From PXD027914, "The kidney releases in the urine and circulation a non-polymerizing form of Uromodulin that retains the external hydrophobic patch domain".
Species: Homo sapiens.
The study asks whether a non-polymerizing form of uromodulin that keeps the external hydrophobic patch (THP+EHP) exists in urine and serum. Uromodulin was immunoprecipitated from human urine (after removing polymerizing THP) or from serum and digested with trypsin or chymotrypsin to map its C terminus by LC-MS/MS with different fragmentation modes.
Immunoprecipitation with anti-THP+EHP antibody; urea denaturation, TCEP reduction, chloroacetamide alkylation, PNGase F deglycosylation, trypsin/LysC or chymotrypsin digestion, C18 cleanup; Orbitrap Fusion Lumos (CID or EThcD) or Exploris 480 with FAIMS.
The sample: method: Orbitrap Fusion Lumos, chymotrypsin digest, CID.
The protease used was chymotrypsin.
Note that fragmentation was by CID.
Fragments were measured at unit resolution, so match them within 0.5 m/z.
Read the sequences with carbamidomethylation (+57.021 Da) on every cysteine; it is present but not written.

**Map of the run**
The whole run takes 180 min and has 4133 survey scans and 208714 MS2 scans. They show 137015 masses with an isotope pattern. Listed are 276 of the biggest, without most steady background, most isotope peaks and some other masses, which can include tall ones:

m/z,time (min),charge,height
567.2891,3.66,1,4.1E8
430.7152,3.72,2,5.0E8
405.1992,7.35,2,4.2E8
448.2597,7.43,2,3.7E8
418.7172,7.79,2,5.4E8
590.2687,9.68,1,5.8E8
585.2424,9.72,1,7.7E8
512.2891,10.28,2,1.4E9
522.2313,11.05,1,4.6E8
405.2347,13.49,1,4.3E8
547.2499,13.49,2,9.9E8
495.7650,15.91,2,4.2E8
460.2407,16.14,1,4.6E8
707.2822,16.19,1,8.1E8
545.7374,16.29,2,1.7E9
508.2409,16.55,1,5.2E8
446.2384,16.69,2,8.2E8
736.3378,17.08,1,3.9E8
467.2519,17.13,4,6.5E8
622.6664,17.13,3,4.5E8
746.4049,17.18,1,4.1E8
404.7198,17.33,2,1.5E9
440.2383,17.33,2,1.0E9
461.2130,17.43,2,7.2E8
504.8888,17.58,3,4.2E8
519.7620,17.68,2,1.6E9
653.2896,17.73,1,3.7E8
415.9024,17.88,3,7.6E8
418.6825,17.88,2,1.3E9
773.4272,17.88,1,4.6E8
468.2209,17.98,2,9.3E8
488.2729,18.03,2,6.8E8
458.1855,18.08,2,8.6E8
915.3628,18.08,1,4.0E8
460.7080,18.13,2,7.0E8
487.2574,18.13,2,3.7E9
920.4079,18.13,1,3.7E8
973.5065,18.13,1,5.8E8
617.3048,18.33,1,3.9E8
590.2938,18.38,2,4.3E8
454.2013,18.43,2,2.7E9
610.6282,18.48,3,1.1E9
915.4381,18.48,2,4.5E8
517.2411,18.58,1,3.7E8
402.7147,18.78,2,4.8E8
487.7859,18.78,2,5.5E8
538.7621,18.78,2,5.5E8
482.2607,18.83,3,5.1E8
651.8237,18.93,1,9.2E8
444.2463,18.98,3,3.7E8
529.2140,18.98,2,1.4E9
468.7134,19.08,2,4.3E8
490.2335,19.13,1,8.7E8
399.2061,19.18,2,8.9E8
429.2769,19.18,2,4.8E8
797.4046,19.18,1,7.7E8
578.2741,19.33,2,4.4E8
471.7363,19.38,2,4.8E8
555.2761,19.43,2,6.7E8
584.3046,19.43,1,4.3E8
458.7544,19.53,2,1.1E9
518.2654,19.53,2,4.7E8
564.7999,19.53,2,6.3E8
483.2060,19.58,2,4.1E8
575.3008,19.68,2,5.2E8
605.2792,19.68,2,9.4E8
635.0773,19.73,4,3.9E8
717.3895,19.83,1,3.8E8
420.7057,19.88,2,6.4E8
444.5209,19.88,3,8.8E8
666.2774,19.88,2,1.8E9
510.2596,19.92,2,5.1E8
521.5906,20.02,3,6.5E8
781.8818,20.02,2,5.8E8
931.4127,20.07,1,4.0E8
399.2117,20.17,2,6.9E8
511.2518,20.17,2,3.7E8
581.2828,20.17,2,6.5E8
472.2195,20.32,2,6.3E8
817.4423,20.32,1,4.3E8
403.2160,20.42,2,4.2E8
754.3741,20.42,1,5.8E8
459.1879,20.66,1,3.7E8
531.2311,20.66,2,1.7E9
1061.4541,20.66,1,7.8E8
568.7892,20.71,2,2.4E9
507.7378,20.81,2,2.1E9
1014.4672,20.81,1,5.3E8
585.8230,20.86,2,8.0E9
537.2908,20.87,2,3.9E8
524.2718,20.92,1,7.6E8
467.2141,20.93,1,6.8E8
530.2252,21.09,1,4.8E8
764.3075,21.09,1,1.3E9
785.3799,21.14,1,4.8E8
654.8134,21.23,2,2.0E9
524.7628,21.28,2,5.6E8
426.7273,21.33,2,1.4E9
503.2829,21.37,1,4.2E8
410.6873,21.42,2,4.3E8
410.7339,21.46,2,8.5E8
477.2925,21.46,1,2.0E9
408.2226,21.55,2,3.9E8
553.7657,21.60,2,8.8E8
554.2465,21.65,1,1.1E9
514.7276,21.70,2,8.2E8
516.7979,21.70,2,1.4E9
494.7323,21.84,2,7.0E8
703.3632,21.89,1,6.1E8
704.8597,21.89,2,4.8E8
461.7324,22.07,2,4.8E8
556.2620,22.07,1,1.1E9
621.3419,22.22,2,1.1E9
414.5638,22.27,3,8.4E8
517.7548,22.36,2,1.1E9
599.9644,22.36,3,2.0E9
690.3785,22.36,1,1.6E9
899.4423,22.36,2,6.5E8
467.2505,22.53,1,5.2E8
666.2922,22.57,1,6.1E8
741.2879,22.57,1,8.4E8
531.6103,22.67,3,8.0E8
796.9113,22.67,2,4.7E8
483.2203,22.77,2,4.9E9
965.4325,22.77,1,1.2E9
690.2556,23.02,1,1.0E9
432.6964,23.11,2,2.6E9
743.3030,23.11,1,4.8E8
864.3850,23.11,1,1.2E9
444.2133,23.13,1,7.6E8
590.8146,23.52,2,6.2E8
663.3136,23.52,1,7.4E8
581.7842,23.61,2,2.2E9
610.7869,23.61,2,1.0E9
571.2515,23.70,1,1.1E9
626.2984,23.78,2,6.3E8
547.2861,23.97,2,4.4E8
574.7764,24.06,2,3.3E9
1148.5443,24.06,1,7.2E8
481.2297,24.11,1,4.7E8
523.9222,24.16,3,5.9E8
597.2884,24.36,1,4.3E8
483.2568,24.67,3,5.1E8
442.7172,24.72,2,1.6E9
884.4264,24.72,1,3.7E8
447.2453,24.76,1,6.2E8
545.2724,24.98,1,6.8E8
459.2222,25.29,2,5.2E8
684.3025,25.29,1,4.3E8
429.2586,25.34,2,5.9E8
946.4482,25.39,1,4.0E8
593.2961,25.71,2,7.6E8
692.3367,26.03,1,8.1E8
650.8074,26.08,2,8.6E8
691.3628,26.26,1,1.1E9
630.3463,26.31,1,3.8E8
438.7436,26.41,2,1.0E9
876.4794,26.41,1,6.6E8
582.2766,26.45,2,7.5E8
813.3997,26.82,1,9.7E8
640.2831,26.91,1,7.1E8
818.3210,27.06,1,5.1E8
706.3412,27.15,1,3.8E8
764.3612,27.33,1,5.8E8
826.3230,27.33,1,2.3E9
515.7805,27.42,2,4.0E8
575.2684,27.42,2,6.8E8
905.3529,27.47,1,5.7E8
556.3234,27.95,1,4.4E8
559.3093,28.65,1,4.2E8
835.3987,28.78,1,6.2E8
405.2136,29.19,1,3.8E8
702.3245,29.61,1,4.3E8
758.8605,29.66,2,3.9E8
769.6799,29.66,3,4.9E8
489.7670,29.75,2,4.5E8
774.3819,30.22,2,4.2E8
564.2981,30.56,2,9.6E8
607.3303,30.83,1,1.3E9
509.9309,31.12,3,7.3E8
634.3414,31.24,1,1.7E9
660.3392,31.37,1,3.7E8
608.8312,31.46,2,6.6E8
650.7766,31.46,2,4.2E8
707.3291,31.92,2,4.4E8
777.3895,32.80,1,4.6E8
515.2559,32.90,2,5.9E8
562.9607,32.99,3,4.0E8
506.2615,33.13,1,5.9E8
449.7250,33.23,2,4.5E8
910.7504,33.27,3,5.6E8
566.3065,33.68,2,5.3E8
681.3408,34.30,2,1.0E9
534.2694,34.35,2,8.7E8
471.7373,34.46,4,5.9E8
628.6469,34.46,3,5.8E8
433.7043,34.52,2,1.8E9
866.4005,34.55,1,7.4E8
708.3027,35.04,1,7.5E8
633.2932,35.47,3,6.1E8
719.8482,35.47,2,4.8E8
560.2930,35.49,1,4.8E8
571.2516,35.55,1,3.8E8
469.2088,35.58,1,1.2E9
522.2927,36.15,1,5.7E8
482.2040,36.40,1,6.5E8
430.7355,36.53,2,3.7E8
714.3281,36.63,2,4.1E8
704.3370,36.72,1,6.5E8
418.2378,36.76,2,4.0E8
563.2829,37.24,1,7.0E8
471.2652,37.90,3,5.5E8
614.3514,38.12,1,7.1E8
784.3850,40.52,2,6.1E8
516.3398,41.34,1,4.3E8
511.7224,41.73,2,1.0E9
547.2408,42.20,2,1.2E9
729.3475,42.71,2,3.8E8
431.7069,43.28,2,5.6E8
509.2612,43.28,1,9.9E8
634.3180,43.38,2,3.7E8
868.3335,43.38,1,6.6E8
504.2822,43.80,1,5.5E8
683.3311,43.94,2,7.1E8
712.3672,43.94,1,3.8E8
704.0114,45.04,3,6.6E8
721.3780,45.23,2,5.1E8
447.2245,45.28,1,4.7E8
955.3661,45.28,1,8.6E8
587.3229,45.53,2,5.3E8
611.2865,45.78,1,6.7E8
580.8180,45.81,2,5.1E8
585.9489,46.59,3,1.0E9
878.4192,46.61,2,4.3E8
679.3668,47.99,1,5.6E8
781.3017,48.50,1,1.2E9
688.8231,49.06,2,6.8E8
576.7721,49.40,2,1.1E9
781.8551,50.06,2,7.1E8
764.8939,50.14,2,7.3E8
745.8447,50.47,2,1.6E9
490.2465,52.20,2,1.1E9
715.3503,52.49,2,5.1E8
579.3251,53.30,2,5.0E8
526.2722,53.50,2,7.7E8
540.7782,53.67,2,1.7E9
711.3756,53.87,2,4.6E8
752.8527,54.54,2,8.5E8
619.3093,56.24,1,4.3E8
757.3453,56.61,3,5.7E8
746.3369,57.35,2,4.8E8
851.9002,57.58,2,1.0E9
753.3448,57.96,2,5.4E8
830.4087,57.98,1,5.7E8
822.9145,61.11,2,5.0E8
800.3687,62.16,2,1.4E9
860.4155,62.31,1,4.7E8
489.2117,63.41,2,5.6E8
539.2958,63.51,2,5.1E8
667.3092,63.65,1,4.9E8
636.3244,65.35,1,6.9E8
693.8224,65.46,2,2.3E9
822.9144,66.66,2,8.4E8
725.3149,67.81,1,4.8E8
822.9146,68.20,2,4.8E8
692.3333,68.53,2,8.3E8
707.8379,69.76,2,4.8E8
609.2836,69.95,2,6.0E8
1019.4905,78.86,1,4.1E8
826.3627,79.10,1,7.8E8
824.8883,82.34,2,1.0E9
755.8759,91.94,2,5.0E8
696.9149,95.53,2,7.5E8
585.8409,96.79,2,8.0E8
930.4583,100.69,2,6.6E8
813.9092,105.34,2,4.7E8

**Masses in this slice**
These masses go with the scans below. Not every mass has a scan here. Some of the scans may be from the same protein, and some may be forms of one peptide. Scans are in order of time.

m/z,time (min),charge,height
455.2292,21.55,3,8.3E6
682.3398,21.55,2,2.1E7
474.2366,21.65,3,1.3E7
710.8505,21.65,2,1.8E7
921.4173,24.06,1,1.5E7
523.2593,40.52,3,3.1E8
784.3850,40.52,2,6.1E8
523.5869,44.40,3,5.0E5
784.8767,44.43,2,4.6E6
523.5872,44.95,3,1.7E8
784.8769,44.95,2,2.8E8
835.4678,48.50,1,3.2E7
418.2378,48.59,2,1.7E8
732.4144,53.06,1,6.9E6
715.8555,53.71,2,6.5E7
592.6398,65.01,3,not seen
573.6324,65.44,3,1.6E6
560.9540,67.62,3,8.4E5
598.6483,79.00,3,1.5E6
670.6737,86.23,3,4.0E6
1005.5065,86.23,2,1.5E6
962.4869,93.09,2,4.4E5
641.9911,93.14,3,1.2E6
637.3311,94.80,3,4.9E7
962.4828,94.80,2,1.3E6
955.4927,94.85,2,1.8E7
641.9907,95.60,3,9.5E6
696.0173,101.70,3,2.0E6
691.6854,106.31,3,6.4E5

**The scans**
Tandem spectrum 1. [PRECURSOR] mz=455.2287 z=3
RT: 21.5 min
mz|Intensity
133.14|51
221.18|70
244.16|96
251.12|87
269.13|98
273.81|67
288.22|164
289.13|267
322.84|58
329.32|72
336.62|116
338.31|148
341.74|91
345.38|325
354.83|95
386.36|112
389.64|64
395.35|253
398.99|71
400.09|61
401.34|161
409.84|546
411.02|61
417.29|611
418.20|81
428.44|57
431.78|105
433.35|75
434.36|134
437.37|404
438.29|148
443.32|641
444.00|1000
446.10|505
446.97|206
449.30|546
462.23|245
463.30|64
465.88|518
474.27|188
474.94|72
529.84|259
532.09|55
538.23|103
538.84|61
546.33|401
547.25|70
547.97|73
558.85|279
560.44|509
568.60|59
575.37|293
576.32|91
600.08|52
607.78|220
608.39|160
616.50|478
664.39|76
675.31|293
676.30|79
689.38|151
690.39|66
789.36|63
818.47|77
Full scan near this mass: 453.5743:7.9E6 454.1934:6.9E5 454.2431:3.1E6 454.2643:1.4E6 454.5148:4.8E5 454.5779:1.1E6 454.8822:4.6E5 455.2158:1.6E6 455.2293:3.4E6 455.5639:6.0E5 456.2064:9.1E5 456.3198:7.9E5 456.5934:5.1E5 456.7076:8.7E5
Matched peaks:
- y1 +N, 133.14
- y2 +R, 289.13
- y3 +Q, 417.29
- y4 +E, 546.33
- y4++, 273.81
- y5 +E, 675.31
- y5++, 338.31
- y6 +N, 789.36
- y6++, 395.35
- b2 +HL, 251.12
- b4 +PN, 462.23
- b5 +L, 575.37
- b5++, 288.22
- b6 +N, 689.38
- b6++, 345.38
- b7 +E, 818.47
- b7++, 409.84
- b8++ +E, 474.27
- b9++ +Q, 538.23
- b10++ +R, 616.50
- y5-H2O++, 329.32
- y6-H2O++, 386.36
- b10-NH3++ or b10-H2O++, 607.78
- precursor-H2O+++, 449.30
- y3 isotope, 418.20
- b4 isotope, 463.30
- y4 isotope, 547.25
- b5 isotope, 576.32
- y5 isotope, 676.30
- b6 isotope, 690.39
Peptide matches: {"HLPNLNEEQRN": "99%"}

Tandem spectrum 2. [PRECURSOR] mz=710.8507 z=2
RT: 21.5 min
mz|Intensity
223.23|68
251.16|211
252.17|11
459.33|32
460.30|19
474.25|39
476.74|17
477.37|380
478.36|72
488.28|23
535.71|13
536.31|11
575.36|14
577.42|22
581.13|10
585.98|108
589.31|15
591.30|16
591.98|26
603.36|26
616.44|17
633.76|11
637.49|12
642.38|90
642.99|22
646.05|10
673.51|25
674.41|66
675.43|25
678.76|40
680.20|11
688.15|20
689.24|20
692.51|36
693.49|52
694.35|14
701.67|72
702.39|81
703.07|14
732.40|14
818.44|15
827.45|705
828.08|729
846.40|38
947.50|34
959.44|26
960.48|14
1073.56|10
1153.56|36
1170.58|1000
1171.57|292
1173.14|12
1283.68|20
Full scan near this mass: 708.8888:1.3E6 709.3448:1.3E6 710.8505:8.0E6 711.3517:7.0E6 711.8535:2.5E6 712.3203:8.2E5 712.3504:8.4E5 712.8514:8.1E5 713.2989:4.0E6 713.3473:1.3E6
Relative to scan 1, the neutral mass is about 57.02 Da heavier. Recurring here: scan 1's b2, b5 and b7. Shifted by that mass: that scan's y3 to 474.25 (y4 here), y4 to 603.36 (y5 here), y6 to 846.40 (y7 here).
Matched peaks:
- y4, 474.25
- y5 +E, 603.36
- y7 +NE, 846.40
- y8 +L, 959.44
- y10 +PN, 1170.58
- y10++, 585.98
- y11++ +L, 642.38
- b2 +HL, 251.16
- b5 +PNL, 575.36
- b7 +NE, 818.44
- b8 +E, 947.50
- b11++ +QRN, 673.51
- y10-NH3, 1153.56
- a2, 223.23
- y8 isotope, 960.48
- y10 isotope, 1171.57
Peptide matches: {"HLPNLNEEQRNG": "99%"}

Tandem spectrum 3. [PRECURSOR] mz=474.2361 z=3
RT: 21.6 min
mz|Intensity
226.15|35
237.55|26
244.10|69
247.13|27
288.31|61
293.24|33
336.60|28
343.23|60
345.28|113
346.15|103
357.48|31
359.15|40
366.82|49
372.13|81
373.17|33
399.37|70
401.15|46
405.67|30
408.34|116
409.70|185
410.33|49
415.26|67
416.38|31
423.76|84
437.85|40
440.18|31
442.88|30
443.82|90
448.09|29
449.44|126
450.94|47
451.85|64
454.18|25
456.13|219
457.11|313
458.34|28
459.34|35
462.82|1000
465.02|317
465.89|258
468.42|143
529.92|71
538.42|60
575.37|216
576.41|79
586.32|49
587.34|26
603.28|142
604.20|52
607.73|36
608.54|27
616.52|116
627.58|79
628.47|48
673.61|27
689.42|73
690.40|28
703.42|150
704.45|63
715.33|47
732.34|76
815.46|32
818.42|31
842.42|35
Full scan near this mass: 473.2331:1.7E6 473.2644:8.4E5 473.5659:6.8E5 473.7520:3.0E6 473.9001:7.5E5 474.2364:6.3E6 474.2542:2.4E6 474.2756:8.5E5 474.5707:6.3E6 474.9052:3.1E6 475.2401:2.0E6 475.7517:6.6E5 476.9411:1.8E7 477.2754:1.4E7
The same neutral mass as scan 2, at another charge and at about the same time. Recurring here: scan 2's b5, b7 and y5.
Matched peaks:
- y3 +RNG, 346.15
- y5 +EQ, 603.28
- y6 +E, 732.34
- y6++, 366.82
- y7++ +N, 423.76
- b5, 575.37
- b6 +N, 689.42
- b6++, 345.28
- b7 +E, 818.42
- b7++, 409.70
- b10++ +EQR, 616.52
- b11+++ +N, 449.44
- precursor-H2O+++, 468.42
- b5 isotope, 576.41
- y5 isotope, 604.20
- b6 isotope, 690.40
Peptide matches: {"HLPNLNEEQRNG": "99%"}

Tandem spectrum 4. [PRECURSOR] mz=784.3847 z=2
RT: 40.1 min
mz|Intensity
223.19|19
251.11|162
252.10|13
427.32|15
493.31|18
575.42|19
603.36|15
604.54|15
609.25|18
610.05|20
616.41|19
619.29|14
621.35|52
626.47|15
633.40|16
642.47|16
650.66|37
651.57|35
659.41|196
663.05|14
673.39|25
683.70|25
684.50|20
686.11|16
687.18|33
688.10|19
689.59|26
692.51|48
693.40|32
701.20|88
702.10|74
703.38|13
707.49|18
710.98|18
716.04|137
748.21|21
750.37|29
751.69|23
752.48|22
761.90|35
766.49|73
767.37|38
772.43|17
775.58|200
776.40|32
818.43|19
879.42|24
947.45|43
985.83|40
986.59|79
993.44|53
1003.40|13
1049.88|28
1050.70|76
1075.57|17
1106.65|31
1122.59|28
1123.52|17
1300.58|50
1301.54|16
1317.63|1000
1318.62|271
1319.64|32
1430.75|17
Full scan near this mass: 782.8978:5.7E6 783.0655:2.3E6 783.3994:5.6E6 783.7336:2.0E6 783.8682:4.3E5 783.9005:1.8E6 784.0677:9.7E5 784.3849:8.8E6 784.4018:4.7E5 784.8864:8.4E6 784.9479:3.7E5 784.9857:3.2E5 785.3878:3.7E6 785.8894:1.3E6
Against scan 2, the neutral mass is about 147.07 Da heavier. Shared peaks include that scan's b2, b7, b8 and b11++. Shifted by that mass: that scan's y4 to 621.35 (y5 here), y5 to 750.37 (y6 here), y7 to 993.44 (y8 here), y8 to 1106.65 (y9 here), y10 to 1317.63 (y11 here).
Matched peaks:
- y5, 621.35
- y6 +E, 750.37
- y7 +E, 879.42
- y8 +N, 993.44
- y9 +L, 1106.65
- y11 +PN, 1317.63
- y11++, 659.41
- y12++ +L, 716.04
- b2 +HL, 251.11
- b7, 818.43
- b8 +E, 947.45
- b9 +Q, 1075.57
- b11++ +RN, 673.39
- y11-NH3, 1300.58
- precursor-H2O++, 775.58
- y11-NH3 isotope, 1301.54
- y11 isotope, 1318.62
Peptide matches: {"HLPNLNEEQRNGF": "99%"}

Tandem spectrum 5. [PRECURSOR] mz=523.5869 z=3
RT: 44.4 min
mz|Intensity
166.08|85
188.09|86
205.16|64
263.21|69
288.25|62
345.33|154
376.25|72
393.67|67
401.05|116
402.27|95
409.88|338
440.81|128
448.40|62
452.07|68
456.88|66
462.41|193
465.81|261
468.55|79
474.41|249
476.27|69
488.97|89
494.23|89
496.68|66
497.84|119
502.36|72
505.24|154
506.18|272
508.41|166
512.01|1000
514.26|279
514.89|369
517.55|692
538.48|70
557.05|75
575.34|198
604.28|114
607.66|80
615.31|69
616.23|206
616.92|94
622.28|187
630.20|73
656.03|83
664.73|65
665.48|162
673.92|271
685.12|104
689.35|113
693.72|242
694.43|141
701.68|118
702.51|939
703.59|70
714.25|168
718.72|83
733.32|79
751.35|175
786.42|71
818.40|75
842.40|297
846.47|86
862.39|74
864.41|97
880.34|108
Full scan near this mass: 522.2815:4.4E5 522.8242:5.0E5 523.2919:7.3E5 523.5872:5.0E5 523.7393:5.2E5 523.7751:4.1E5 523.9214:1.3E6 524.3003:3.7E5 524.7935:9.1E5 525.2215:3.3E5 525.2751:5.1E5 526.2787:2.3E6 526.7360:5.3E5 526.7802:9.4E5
Relative to scan 2, the neutral mass is about 148.05 Da heavier. Shared peaks include that scan's b5, b7 and b11++. Shifted by that mass: scan 2's y4 to 622.28 (y5 here), y5 to 751.35 (y6 here).
Matched peaks:
- y1 +F, 166.08
- y4 +RN[Deamidated]G, 494.23
- y5 +Q, 622.28
- y6 +E, 751.35
- y6++, 376.25
- y7 +E, 880.34
- y7++, 440.81
- y8++ +N, 497.84
- b4, 462.41
- b5 +L, 575.34
- b5++, 288.25
- b6 +N, 689.35
- b6++, 345.33
- b7 +E, 818.40
- b7++, 409.88
- b8++ +E, 474.41
- b9++ +Q, 538.48
- b10++ +R, 616.23
- b11++ +N[Deamidated], 673.92
- b12++ +G, 702.51
- y2-H2O, 205.16
- y4-H2O, 476.27
- y5-H2O, 604.28
- y6-H2O, 733.32
- y7-H2O, 862.39
- precursor-H2O+++, 517.55
Peptide matches: {"HLPNLNEEQRN[Deamidated]GF": "99%"}

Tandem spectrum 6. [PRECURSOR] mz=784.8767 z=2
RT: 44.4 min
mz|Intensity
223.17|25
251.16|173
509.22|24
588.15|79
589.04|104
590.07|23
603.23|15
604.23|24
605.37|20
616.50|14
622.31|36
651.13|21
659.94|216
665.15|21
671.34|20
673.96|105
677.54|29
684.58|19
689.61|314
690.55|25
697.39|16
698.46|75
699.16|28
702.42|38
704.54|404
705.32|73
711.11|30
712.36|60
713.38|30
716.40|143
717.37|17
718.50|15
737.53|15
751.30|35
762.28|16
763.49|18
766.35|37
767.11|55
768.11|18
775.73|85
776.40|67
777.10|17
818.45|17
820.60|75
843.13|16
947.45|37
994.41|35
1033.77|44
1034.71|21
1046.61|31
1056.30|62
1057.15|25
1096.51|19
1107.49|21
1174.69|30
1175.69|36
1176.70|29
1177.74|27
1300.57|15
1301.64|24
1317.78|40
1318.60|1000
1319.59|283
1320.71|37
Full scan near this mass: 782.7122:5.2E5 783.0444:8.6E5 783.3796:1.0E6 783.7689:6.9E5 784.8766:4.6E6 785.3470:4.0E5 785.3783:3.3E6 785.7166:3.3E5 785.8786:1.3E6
The same neutral mass as scan 5, in a different charge state and at about the same time. The peaks in common include scan 5's b6, b7, b11++, y5 and y6.
Matched peaks:
- y5, 622.31
- y6 +E, 751.30
- y8 +NE, 994.41
- y9 +L, 1107.49
- y11 +PN, 1318.60
- y11++, 659.94
- y12++ +L, 716.40
- b2 +HL, 251.16
- b6, 689.61
- b7 +E, 818.45
- b8 +E, 947.45
- b11++ +QRN[Deamidated], 673.96
- y5-H2O, 604.23
- y11-H2O, 1300.57
- y11-NH3, 1301.64
- b6-H2O, 671.34
- precursor-H2O++, 775.73
- b6 isotope, 690.55
- y11 isotope, 1319.59
Peptide matches: {"HLPNLNEEQRN[Deamidated]GF": "98%"}

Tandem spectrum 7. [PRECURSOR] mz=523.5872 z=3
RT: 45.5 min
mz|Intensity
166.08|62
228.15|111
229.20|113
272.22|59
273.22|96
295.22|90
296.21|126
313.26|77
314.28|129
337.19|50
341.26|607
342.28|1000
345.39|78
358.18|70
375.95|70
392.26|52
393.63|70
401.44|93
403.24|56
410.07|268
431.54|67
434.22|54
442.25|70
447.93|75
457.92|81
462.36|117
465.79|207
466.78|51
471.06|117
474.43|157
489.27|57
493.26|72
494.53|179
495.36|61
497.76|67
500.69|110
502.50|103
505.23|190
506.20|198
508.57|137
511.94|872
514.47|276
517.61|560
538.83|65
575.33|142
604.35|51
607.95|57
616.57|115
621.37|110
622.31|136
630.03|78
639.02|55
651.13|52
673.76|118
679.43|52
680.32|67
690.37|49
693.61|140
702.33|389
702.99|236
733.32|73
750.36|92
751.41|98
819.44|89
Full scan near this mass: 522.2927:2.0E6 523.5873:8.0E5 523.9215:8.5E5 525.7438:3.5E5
Same precursor as scan 5. A modification may sit on another residue here, which would move the fragments between the two sites. The peaks in common include scan 5's b5, b7++, b9++, b11++, b12++, y1, y6++ and y8++.
Matched peaks:
- y1 +F, 166.08
- y3 +NG, 337.19
- y4 +R, 493.26
- y5 +Q, 621.37
- y6 +E, 750.36
- y6++, 375.95
- y8++ +N[Deamidated]E, 497.76
- b4, 462.36
- b5 +L, 575.33
- b6 +N[Deamidated], 690.37
- b7 +E, 819.44
- b7++, 410.07
- b9++ +EQ, 538.83
- b11++ +RN, 673.76
- b12++ +G, 702.33
- y5-NH3, 604.35
- b7-H2O++, 401.44
- b8-H2O++, 465.79
- precursor-H2O+++, 517.61
Peptide matches: {"HLPNLN[Deamidated]EEQRNGF": "95%"}

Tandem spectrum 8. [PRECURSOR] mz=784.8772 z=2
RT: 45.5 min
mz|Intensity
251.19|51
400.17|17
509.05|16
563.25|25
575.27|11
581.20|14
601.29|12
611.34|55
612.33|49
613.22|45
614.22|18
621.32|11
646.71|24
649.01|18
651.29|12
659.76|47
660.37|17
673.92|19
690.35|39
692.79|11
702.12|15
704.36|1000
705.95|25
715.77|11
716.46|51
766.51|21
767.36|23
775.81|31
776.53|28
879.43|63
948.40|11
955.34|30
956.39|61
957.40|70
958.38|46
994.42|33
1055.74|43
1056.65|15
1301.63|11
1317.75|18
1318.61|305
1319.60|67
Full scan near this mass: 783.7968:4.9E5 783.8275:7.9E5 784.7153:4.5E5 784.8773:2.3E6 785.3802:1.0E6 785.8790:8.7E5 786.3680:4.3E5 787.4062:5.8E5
The same precursor as scan 6. A modification may sit on another residue here, which would move the fragments between the two sites. Recurring here: scan 6's b2, y8, y11, y11++ and y12++.
Matched peaks:
- y5, 621.32
- y7 +EE, 879.43
- y8 +N[Deamidated], 994.42
- y10++ +NL, 611.34
- y11 +P, 1318.61
- y11++, 659.76
- y12++ +L, 716.46
- b2 +HL, 251.19
- b6, 690.35
- b8 +EE, 948.40
- precursor-H2O++, 775.81
- y11 isotope, 1319.60
Peptide matches: {"HLPNLN[Deamidated]EEQRNGF": "98%"}

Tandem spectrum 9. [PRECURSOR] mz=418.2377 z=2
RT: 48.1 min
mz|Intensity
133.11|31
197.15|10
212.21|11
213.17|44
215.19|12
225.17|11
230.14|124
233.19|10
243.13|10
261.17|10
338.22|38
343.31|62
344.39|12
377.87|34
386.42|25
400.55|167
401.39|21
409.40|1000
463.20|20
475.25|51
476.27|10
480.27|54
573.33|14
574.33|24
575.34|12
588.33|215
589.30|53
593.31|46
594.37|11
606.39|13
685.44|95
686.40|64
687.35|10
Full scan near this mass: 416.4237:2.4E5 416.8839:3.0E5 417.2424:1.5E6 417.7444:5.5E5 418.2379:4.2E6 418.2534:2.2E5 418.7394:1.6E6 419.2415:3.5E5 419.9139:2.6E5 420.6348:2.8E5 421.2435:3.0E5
Matched peaks:
- y1 +N, 133.11
- y2 +P, 230.14
- y3 +L, 343.31
- y4 +H, 480.27
- y5 +L, 593.31
- b5, 606.39
- y2-NH3, 213.17
- y4-NH3, 463.20
- b3-H2O, 338.22
- b4-H2O, 475.25
- b5-H2O, 588.33
- b6-H2O, 685.44
- precursor-H2O++, 409.40
- b4-H2O isotope, 476.27
- b5-H2O isotope, 589.30
- y5 isotope, 594.37
Peptide matches: {"EILHLPN": "99%"}

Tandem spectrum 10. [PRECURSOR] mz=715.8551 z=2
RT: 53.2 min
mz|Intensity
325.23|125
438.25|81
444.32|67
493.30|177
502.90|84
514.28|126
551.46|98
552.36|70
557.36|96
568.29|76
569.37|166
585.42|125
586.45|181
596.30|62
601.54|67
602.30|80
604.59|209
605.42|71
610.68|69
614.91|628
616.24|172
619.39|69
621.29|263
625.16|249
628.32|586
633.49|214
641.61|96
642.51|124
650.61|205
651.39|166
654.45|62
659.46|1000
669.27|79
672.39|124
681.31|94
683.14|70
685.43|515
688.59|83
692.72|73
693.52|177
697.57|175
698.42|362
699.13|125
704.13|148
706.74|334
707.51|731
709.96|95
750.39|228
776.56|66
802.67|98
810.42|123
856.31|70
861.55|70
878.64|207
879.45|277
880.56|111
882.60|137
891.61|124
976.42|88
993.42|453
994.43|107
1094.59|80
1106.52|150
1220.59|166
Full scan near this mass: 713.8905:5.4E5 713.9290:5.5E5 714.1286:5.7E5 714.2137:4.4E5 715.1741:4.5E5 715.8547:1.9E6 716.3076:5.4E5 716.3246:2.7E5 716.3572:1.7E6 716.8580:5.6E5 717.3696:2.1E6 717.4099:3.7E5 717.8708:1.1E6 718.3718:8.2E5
Relative to scan 4, the neutral mass is about 137.06 Da lighter. The peaks in common include scan 4's y5, y6, y7, y8, y9 and y11++. Shifted by that mass: that scan's b7 to 681.31 (b6 here), b8 to 810.42 (b7 here).
Matched peaks:
- y4, 493.30
- y5 +Q, 621.29
- y6 +E, 750.39
- y7 +E, 879.45
- y8 +N, 993.42
- y9 +L, 1106.52
- y10 +N, 1220.59
- y10++, 610.68
- y11++ +P, 659.46
- b3 +LPN, 325.23
- b4 +L, 438.25
- b5 +N, 552.36
- b6 +E, 681.31
- b7 +E, 810.42
- b9 +QR, 1094.59
- b11++ +NG, 633.49
- y7-H2O, 861.55
- y8-NH3, 976.42
- precursor-H2O++, 706.74
- y7 isotope, 880.56
- y8 isotope, 994.43
Peptide matches: {"LPNLNEEQRNGF": "99%"}

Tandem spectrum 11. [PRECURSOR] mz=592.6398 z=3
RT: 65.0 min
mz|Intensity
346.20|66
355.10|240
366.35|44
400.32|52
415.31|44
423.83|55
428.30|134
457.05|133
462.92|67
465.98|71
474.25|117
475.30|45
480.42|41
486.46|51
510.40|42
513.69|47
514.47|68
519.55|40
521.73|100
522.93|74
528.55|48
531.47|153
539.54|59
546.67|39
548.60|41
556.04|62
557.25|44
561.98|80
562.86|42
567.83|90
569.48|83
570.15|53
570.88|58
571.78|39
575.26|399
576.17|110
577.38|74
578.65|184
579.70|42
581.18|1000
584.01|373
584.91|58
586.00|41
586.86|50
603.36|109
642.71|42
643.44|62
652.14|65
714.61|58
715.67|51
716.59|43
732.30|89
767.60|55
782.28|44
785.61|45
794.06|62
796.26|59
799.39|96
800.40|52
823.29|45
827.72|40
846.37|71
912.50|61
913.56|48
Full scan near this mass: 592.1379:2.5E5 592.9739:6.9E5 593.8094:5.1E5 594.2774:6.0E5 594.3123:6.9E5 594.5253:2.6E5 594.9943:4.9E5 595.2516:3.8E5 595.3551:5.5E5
Against scan 2, the neutral mass is about 355.21 Da heavier. Shared peaks include scan 2's y4, y5 and y7.
Matched peaks:
- y3 +RNG, 346.20
- y4 +Q, 474.25
- y5 +E, 603.36
- y6 +E, 732.30
- y7 +N, 846.37
- b14+++, 567.83
- b7-H2O, 799.39
Peptide matches: {"EILHLPNLNEEQRNG": "99%"}

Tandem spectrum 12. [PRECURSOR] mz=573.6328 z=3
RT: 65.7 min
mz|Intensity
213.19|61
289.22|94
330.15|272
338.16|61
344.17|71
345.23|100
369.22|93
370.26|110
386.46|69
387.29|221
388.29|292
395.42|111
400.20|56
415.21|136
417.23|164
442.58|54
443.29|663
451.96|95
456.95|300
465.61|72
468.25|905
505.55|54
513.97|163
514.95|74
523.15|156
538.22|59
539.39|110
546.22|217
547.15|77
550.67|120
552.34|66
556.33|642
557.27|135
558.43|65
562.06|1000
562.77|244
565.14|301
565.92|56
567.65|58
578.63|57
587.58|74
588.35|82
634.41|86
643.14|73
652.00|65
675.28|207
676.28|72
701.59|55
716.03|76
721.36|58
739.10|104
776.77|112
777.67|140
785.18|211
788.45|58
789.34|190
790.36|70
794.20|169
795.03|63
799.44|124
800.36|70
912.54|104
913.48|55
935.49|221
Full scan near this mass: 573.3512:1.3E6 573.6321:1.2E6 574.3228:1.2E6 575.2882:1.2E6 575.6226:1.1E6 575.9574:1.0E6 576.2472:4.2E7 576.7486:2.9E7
Compared with scan 11, this peptide measures about 57.02 Da lighter. Moved by the same mass: scan 11's y3 to 289.22 (y2 here), y4 to 417.23 (y3 here), y5 to 546.22 (y4 here), y6 to 675.28 (y5 here), y7 to 789.34 (y6 here).
Matched peaks:
- y2 +RN, 289.22
- y3 +Q, 417.23
- y4 +E, 546.22
- y5 +E, 675.28
- y6 +N, 789.34
- y6++, 395.42
- y7++ +L, 451.96
- y12++, 739.10
- b9++, 523.15
- b10++ +E, 587.58
- b11++ +E, 652.00
- b12++ +Q, 716.03
- b13++ +R, 794.20
- b5-H2O, 588.35
- b7-H2O, 799.44
- b8-H2O, 912.54
- b8-H2O++, 456.95
- b9-H2O++, 513.97
- y4 isotope, 547.15
- y5 isotope, 676.28
- y6 isotope, 790.36
- b7-H2O isotope, 800.36
- b8-H2O isotope, 913.48
Peptide matches: {"EILHLPNLNEEQRN": "99%"}

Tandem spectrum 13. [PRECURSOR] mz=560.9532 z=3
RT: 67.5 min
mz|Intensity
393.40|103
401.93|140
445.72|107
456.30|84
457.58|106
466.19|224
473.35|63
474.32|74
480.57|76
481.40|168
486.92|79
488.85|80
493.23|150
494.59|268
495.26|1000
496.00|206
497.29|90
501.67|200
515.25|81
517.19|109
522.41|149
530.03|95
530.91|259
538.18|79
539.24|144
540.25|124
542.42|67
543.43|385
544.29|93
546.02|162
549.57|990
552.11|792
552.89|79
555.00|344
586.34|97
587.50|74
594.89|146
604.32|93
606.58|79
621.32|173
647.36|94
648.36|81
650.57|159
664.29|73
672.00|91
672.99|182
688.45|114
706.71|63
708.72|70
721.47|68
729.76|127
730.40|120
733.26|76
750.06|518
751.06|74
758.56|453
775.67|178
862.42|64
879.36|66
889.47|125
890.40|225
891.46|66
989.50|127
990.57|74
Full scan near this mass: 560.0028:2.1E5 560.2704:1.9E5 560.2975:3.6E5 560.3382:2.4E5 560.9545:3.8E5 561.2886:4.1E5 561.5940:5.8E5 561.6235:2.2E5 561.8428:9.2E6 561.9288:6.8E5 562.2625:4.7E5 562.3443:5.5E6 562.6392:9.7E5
Against scan 4, this peptide measures about 113.08 Da heavier. Shared peaks include that scan's y5 and y7. Shifted by that mass, divided by the ion's charge: scan 4's b11++ to 729.76 (b12++ here).
Matched peaks:
- y4, 493.23
- y5 +Q, 621.32
- y7 +EE, 879.36
- y8++ +N, 497.29
- b6, 688.45
- b7++ +N, 401.93
- b8++ +E, 466.19
- b9++ +E, 530.91
- b10++ +Q, 594.89
- b11++ +R, 672.99
- b12++ +N, 729.76
- b13++ +G, 758.56
- y6-NH3, 733.26
- precursor-H2O+++, 555.00
Peptide matches: {"LHLPNLNEEQRNGF": "99%"}

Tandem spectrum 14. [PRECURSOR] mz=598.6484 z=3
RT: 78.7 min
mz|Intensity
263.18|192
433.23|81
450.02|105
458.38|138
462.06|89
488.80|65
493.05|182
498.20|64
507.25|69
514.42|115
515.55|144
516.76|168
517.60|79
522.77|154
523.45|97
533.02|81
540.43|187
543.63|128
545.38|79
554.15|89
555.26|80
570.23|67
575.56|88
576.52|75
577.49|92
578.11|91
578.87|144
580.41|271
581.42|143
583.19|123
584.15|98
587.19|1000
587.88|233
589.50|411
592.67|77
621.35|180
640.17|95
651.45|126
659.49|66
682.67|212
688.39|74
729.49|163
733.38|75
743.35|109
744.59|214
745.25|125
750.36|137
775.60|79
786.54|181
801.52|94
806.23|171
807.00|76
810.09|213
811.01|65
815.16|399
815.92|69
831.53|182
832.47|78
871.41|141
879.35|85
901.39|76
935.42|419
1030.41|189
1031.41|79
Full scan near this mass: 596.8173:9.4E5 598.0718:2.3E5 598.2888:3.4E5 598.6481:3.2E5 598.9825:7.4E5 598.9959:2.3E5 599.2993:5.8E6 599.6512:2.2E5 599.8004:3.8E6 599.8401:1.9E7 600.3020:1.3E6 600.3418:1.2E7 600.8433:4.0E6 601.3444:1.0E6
Relative to scan 13, this peptide measures about 113.09 Da heavier. The peaks in common include scan 13's y4, y5 and y7. Moved by the same mass, divided by the ion's charge: that scan's b6 to 801.52 (b7 here), b7++ to 458.38 (b8++ here), b8++ to 522.77 (b9++ here), b9++ to 587.19 (b10++ here), b10++ to 651.45 (b11++ here).
Matched peaks:
- y4, 493.05
- y5 +Q, 621.35
- y6 +E, 750.36
- y7 +E, 879.35
- y9++ +LN, 554.15
- y11++ +PN, 659.49
- b6, 688.39
- b7 +L, 801.52
- b8++ +N, 458.38
- b9++ +E, 522.77
- b10++ +E, 587.19
- b11++ +Q, 651.45
- b12++ +R, 729.49
- b13++ +N, 786.54
- b14++ +G, 815.16
- y6-NH3, 733.38
- precursor-H2O+++, 592.67
Peptide matches: {"ILHLPNLNEEQRNGF": "99%"}

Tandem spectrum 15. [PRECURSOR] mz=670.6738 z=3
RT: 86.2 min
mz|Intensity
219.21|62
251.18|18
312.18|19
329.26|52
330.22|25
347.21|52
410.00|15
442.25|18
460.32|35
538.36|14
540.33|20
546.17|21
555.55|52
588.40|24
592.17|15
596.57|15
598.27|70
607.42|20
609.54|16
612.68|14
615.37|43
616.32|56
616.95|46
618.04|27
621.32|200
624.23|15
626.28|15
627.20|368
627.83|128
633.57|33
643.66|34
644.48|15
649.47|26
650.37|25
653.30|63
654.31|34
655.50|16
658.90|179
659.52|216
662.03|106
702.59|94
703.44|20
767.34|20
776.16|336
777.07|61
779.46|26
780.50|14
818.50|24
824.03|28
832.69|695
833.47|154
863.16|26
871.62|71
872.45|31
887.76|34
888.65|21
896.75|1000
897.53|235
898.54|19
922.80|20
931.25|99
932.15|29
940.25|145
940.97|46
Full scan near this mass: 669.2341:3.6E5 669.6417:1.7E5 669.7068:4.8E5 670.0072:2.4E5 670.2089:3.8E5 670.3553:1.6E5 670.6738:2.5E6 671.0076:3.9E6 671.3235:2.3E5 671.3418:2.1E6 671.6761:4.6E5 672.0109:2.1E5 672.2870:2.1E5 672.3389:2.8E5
Relative to scan 5, the neutral mass is about 441.26 Da heavier. Shared peaks include scan 5's b7, b10++ and b12++.
Matched peaks:
- y2 +SL, 219.21
- y3 +Q, 347.21
- y4 +I, 460.32
- y7 +N[Deamidated]GF, 779.46
- b7, 818.50
- b10++ +EQR, 616.32
- b12++ +N[Deamidated]G, 702.59
- b13++ +F, 776.16
- b14++ +I, 832.69
- b15++ +Q, 896.75
- b16++ +S, 940.25
- b16+++, 627.20
- y3-H2O, 329.26
- b16-H2O++, 931.25
- b16-H2O+++ or b16-NH3+++, 621.32
- y7 isotope, 780.50
Peptide matches: {"HLPNLNEEQRN[Deamidated]GFIQSL": "95%"}

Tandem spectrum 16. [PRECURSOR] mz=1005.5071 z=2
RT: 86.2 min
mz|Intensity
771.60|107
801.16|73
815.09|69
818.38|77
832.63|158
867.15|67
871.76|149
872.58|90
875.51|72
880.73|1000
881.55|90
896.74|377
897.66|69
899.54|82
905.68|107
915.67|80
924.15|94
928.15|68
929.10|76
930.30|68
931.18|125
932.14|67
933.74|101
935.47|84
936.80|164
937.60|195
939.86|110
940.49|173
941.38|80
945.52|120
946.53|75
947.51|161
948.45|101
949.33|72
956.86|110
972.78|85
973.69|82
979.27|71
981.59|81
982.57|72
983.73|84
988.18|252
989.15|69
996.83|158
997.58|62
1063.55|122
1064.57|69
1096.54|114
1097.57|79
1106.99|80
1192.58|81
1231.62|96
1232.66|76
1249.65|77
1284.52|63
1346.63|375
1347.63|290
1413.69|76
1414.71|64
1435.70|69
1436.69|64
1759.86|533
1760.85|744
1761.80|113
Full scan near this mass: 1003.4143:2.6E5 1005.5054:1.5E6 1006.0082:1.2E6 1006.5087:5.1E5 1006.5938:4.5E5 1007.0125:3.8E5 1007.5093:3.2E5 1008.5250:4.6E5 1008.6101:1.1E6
Compared with scan 8, this peptide measures about 441.26 Da heavier. Moved by the same mass, divided by the ion's charge: that scan's y8 to 1435.70 (y12 here), y11 to 1759.86 (y15 here), y11++ to 880.73 (y15++ here).
Matched peaks:
- y8, 935.47
- y9 +Q, 1063.55
- y10 +E, 1192.58
- y12 +NE, 1435.70
- y15 +PNL, 1759.86
- y15++, 880.73
- b7, 818.38
- b8 +E, 947.51
- b10 +QR, 1231.62
- b11 +N[Deamidated], 1346.63
- b15++, 896.74
- precursor-H2O++, 996.83
- b8 isotope, 948.45
- y9 isotope, 1064.57
- b10 isotope, 1232.66
- b11 isotope, 1347.63
- y12 isotope, 1436.69
Peptide matches: {"HLPNLNEEQRN[Deamidated]GFIQSL": "95%"}

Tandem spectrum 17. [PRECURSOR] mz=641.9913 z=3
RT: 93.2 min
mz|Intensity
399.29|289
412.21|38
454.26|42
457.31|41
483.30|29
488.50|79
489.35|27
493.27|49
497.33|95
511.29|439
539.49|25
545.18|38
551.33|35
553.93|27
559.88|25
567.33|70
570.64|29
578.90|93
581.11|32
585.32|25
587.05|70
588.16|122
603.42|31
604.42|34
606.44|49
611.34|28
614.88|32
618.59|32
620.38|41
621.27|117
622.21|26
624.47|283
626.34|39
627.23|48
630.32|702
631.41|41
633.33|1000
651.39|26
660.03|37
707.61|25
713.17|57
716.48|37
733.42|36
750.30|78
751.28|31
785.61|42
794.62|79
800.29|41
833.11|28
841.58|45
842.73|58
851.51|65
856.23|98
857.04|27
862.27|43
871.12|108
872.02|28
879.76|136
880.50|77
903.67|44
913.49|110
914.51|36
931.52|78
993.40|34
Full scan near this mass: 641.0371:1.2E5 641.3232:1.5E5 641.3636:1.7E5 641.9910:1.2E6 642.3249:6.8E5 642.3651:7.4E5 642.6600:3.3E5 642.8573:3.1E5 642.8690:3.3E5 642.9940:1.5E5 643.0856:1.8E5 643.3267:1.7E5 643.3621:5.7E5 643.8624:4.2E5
Compared with scan 7, the neutral mass is about 355.21 Da heavier. Recurring here: that scan's y5, y6 and y8++. Moved by the same mass, divided by the ion's charge: scan 7's b7++ to 588.16 (b10++ here), b12++ to 879.76 (b15++ here).
Matched peaks:
- y5, 621.27
- y6 +E, 750.30
- y8 +NE, 993.40
- y8++, 497.33
- b5, 606.44
- b8 +PN[Deamidated]L, 931.52
- b10++ +NE, 588.16
- b15++, 879.76
- b8-H2O, 913.49
- b10-H2O++, 578.90
- b15-H2O++, 871.12
- y5 isotope, 622.21
- y6 isotope, 751.28
Peptide matches: {"EILHLPN[Deamidated]LNEEQRNGF": "85%", "EILHLPNLNEEQRN[Deamidated]GF": "10%"}

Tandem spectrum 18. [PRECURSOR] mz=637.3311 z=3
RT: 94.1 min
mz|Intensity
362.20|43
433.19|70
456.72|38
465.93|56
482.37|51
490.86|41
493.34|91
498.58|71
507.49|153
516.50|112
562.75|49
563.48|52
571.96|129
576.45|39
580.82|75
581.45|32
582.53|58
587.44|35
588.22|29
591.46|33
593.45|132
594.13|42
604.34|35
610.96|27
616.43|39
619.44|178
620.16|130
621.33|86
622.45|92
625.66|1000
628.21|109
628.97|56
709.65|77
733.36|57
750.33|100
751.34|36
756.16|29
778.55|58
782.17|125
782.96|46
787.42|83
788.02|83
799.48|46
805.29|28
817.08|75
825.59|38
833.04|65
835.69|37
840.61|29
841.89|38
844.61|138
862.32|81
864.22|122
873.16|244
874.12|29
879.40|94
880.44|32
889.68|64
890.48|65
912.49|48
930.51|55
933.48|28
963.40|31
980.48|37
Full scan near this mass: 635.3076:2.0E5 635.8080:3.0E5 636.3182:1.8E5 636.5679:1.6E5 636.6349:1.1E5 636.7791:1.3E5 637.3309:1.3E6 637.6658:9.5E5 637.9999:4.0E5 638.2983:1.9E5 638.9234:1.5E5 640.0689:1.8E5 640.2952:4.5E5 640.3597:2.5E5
Matched peaks:
- y5, 621.33
- y6 +E, 750.33
- y7 +E, 879.40
- y8 +T, 980.48
- y8++, 490.86
- b8, 930.51
- b9++ +T, 516.50
- b10++ +E, 580.82
- b13++ +EQR, 787.42
- b14++ +N, 844.61
- b15++ +G, 873.16
- y6-NH3, 733.36
- y7-NH3, 862.32
- b7-H2O, 799.48
- b9-H2O++, 507.49
- b10-H2O++, 571.96
- y4 or b4, 493.34
- y6 isotope, 751.34
- y7 isotope, 880.44
Peptide matches: {"EILHLPNLTEEQRNGF": "99%"}

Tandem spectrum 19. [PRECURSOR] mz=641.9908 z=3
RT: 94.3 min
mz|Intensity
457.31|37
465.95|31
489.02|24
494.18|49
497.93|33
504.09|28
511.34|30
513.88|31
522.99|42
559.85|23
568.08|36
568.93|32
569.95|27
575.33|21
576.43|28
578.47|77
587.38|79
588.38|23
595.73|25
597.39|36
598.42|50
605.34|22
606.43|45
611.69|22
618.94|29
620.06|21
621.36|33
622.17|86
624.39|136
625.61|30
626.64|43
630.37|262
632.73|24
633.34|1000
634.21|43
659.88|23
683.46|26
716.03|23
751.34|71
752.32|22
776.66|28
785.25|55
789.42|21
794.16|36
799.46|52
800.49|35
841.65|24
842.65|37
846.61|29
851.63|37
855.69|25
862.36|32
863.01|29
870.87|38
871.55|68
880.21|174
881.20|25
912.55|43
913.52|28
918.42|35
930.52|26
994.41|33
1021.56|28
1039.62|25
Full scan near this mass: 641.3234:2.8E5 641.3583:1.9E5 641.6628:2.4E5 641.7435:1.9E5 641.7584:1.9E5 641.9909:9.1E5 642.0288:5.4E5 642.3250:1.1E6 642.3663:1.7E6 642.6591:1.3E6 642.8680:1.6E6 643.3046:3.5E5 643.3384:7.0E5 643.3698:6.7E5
Relative to scan 5, this peptide measures about 355.21 Da heavier. The peaks in common include scan 5's y4, y5 and y6. Moved by the same mass: that scan's b5 to 930.52 (b8 here).
Matched peaks:
- y4, 494.18
- y5 +Q, 622.17
- y6 +E, 751.34
- y8 +NE, 994.41
- b5, 606.43
- b8 +PNL, 930.52
- y7 or b15++, 880.21
- y6 isotope, 752.32
Peptide matches: {"EILHLPNLNEEQRN[Deamidated]GF": "95%"}

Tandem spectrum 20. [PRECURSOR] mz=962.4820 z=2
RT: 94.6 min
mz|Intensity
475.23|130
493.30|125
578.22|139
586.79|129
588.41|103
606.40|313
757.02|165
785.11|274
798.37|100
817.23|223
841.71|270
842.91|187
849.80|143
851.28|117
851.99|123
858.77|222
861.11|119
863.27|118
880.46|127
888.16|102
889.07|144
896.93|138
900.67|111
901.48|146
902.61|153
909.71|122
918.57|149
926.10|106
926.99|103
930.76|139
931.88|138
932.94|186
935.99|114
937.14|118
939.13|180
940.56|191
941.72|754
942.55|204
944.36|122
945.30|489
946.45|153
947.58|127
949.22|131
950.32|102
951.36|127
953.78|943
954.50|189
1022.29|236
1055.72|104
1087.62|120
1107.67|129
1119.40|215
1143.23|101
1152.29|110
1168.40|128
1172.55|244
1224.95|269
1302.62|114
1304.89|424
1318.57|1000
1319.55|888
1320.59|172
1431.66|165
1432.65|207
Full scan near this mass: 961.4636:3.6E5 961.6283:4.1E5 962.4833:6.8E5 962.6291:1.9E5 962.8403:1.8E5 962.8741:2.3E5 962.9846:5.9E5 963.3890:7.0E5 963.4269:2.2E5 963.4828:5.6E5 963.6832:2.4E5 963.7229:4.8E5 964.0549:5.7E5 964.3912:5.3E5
Relative to scan 6, this peptide measures about 355.21 Da heavier. The peaks in common include scan 6's y9 and y11. Shifted by that mass: scan 6's b2 to 606.40 (b5 here), b8 to 1302.62 (b11 here).
Matched peaks:
- y7, 880.46
- y9 +LN, 1107.67
- y11 +PN, 1318.57
- y12 +L, 1431.66
- b4, 493.30
- b5 +L, 606.40
- b11, 1302.62
- y7-NH3, 863.27
- b4-H2O, 475.23
- b5-H2O, 588.41
- precursor-H2O++, 953.78
- y11 isotope, 1319.55
Peptide matches: {"EILHLPNLNEEQRN[Deamidated]GF": "99%"}

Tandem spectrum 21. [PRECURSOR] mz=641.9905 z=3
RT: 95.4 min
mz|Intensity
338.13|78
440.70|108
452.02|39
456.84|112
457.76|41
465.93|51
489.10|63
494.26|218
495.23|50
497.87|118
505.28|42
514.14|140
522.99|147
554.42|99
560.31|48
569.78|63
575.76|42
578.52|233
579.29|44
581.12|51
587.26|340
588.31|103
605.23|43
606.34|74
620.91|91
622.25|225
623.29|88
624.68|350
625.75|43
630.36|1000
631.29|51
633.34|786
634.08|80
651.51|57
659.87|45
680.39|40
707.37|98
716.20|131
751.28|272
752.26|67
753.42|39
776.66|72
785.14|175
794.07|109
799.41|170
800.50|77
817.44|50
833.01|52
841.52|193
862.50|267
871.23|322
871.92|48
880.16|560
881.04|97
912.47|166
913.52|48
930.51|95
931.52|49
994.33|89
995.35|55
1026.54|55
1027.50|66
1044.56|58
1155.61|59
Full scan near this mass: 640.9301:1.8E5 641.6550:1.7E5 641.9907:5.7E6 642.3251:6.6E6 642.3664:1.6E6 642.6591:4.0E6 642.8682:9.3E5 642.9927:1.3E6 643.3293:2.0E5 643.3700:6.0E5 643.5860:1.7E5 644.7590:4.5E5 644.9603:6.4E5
The same precursor as scan 19. The peaks in common include that scan's b5, b8, y4, y5, y6 and y8.
Matched peaks:
- y4, 494.26
- y5 +Q, 622.25
- y6 +E, 751.28
- y7++ +E, 440.70
- y8 +N, 994.33
- y8++, 497.87
- y9++ +L, 554.42
- y11++ +PN, 659.87
- y14++ +LHL, 841.52
- b5, 606.34
- b7 +PN, 817.44
- b8 +L, 930.51
- b8++, 465.93
- b9 +N, 1044.56
- b9++, 522.99
- b13++, 794.07
- y5-NH3, 605.23
- b7-H2O, 799.41
- b8-H2O, 912.47
- b8-H2O++, 456.84
- b9-H2O, 1026.54
- b10-H2O, 1155.61
- b15-H2O++, 871.23
- b10++ or b15+++, 587.26
- b12++ or y12++, 716.20
- y13++ or b13-H2O++, 785.14
- b15++ or y7, 880.16
- y4 isotope, 495.23
- y5 isotope, 623.29
- y6 isotope, 752.26
- b7-H2O isotope, 800.50
- b8 isotope, 931.52
- y8 isotope, 995.35
Peptide matches: {"EILHLPNLNEEQRN[Deamidated]GF": "95%"}

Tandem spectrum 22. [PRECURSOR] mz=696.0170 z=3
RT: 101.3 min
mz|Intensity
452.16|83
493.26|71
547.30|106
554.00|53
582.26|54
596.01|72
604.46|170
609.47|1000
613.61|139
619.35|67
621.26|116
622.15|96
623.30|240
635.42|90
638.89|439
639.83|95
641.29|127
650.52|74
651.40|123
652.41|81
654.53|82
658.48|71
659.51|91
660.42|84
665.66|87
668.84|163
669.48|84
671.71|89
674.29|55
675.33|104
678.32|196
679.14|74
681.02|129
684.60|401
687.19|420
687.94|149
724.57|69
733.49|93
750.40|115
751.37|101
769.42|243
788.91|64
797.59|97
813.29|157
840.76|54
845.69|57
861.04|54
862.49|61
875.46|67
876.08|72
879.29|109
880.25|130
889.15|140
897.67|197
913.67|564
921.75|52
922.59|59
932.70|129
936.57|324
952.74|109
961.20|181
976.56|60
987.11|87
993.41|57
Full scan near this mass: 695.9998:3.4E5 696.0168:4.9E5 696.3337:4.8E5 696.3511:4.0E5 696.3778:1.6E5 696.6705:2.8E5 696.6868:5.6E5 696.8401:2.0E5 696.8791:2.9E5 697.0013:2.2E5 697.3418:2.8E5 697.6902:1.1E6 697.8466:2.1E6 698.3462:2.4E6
Against scan 14, the neutral mass is about 292.11 Da heavier. Shared peaks include scan 14's y4, y5, y6, y7, y9++ and y11++. Shifted by that mass, divided by the ion's charge: scan 14's b8++ to 604.46 (b10++ here), b9++ to 668.84 (b11++ here), b10++ to 733.49 (b12++ here), b11++ to 797.59 (b13++ here), b12++ to 875.46 (b14++ here).
Matched peaks:
- y4, 493.26
- y5 +Q, 621.26
- y6 +E, 750.40
- y7 +E, 879.29
- y8 +N, 993.41
- y9++ +L, 554.00
- y11++ +PN, 659.51
- y15++, 897.67
- b6, 769.42
- b9++ +PNL, 547.30
- b10++ +N, 604.46
- b11++ +E, 668.84
- b12++ +E, 733.49
- b13++ +Q, 797.59
- b14++ +R, 875.46
- b15++ +N, 932.70
- b16++ +G, 961.20
Peptide matches: {"YEILHLPNLNEEQRNGF": "99%"}

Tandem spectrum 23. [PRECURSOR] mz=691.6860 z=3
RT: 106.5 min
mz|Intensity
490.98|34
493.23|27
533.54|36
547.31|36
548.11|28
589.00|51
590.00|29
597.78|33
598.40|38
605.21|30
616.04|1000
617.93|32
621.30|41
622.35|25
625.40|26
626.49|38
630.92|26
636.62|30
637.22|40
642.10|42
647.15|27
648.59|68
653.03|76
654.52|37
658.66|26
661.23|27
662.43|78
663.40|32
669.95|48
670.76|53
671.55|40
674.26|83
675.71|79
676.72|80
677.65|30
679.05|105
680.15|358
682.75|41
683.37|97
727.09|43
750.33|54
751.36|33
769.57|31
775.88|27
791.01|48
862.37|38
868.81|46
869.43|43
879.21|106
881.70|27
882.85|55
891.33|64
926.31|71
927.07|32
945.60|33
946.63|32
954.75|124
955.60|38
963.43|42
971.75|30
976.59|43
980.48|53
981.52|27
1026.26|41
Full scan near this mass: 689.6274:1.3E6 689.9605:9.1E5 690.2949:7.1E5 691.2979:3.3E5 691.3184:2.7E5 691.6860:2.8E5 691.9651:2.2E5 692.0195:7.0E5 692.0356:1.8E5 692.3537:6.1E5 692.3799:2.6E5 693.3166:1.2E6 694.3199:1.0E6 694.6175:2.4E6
Against scan 18, the neutral mass is about 163.06 Da heavier. Recurring here: scan 18's y5, y6 and y7. Moved by the same mass, divided by the ion's charge: scan 18's b15++ to 954.75 (b16++ here).
Matched peaks:
- y4, 493.23
- y5 +Q, 621.30
- y6 +E, 750.33
- y7 +E, 879.21
- b16++, 954.75
Peptide matches: {"YEILHLPNLTEEQRNGF": "99%"}

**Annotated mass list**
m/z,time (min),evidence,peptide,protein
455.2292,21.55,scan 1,HLPNLNEEQRN,"spa of Staphylococcus aureus, a contaminant"
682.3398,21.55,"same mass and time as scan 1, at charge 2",HLPNLNEEQRN,"spa of Staphylococcus aureus, a contaminant"
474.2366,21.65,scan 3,HLPNLNEEQRNG,"spa of Staphylococcus aureus, a contaminant"
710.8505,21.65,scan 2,HLPNLNEEQRNG,"spa of Staphylococcus aureus, a contaminant"
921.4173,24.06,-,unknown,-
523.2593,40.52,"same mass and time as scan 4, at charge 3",HLPNLNEEQRNGF,"spa of Staphylococcus aureus, a contaminant"
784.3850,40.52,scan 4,HLPNLNEEQRNGF,"spa of Staphylococcus aureus, a contaminant"
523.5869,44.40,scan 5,HLPNLNEEQRN[Deamidated]GF,"spa of Staphylococcus aureus, a contaminant"
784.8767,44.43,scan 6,HLPNLNEEQRN[Deamidated]GF,"spa of Staphylococcus aureus, a contaminant"
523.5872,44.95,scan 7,HLPNLN[Deamidated]EEQRNGF,"spa of Staphylococcus aureus, a contaminant"
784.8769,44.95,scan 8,HLPNLN[Deamidated]EEQRNGF,"spa of Staphylococcus aureus, a contaminant"
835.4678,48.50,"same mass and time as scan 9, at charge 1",EILHLPN,"spa of Staphylococcus aureus, a contaminant"
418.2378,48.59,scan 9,EILHLPN,"spa of Staphylococcus aureus, a contaminant"
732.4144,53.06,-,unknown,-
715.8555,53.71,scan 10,LPNLNEEQRNGF,"spa of Staphylococcus aureus, a contaminant"
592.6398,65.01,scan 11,EILHLPNLNEEQRNG,"spa of Staphylococcus aureus, a contaminant"
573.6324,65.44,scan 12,EILHLPNLNEEQRN,"spa of Staphylococcus aureus, a contaminant"
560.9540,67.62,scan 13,LHLPNLNEEQRNGF,"spa of Staphylococcus aureus, a contaminant"
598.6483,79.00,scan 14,ILHLPNLNEEQRNGF,"spa of Staphylococcus aureus, a contaminant"
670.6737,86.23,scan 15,HLPNLNEEQRN[Deamidated]GFIQSL,"spa of Staphylococcus aureus, a contaminant"
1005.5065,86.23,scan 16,HLPNLNEEQRN[Deamidated]GFIQSL,"spa of Staphylococcus aureus, a contaminant"
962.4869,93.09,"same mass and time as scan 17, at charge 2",EILHLPN[Deamidated]LNEEQRNGF (site uncertain),"spa of Staphylococcus aureus, a contaminant"
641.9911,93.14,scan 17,EILHLPN[Deamidated]LNEEQRNGF (site uncertain),"spa of Staphylococcus aureus, a contaminant"
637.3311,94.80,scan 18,EILHLPNLTEEQRNGF,"spa of Staphylococcus aureus, a contaminant"
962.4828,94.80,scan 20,EILHLPNLNEEQRN[Deamidated]GF,"spa of Staphylococcus aureus, a contaminant"
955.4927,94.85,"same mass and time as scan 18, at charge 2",EILHLPNLTEEQRNGF,"spa of Staphylococcus aureus, a contaminant"
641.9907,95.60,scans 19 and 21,EILHLPNLNEEQRN[Deamidated]GF,"spa of Staphylococcus aureus, a contaminant"
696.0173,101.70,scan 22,YEILHLPNLNEEQRNGF,"spa of Staphylococcus aureus, a contaminant"
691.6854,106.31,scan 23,YEILHLPNLTEEQRNGF,"spa of Staphylococcus aureus, a contaminant"

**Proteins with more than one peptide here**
- Scans 1, 2, 3, 4, 5, 6, 7, 8, 9, 10, 11, 12, 13, 14, 15, 16, 17, 18, 19, 20, 21, 22 and 23: 14 peptides of Immunoglobulin G-binding protein A (spa, P38507, Staphylococcus aureus), a common contaminant. These scans cover residues 225-245 and 283-299 of its 508 residues.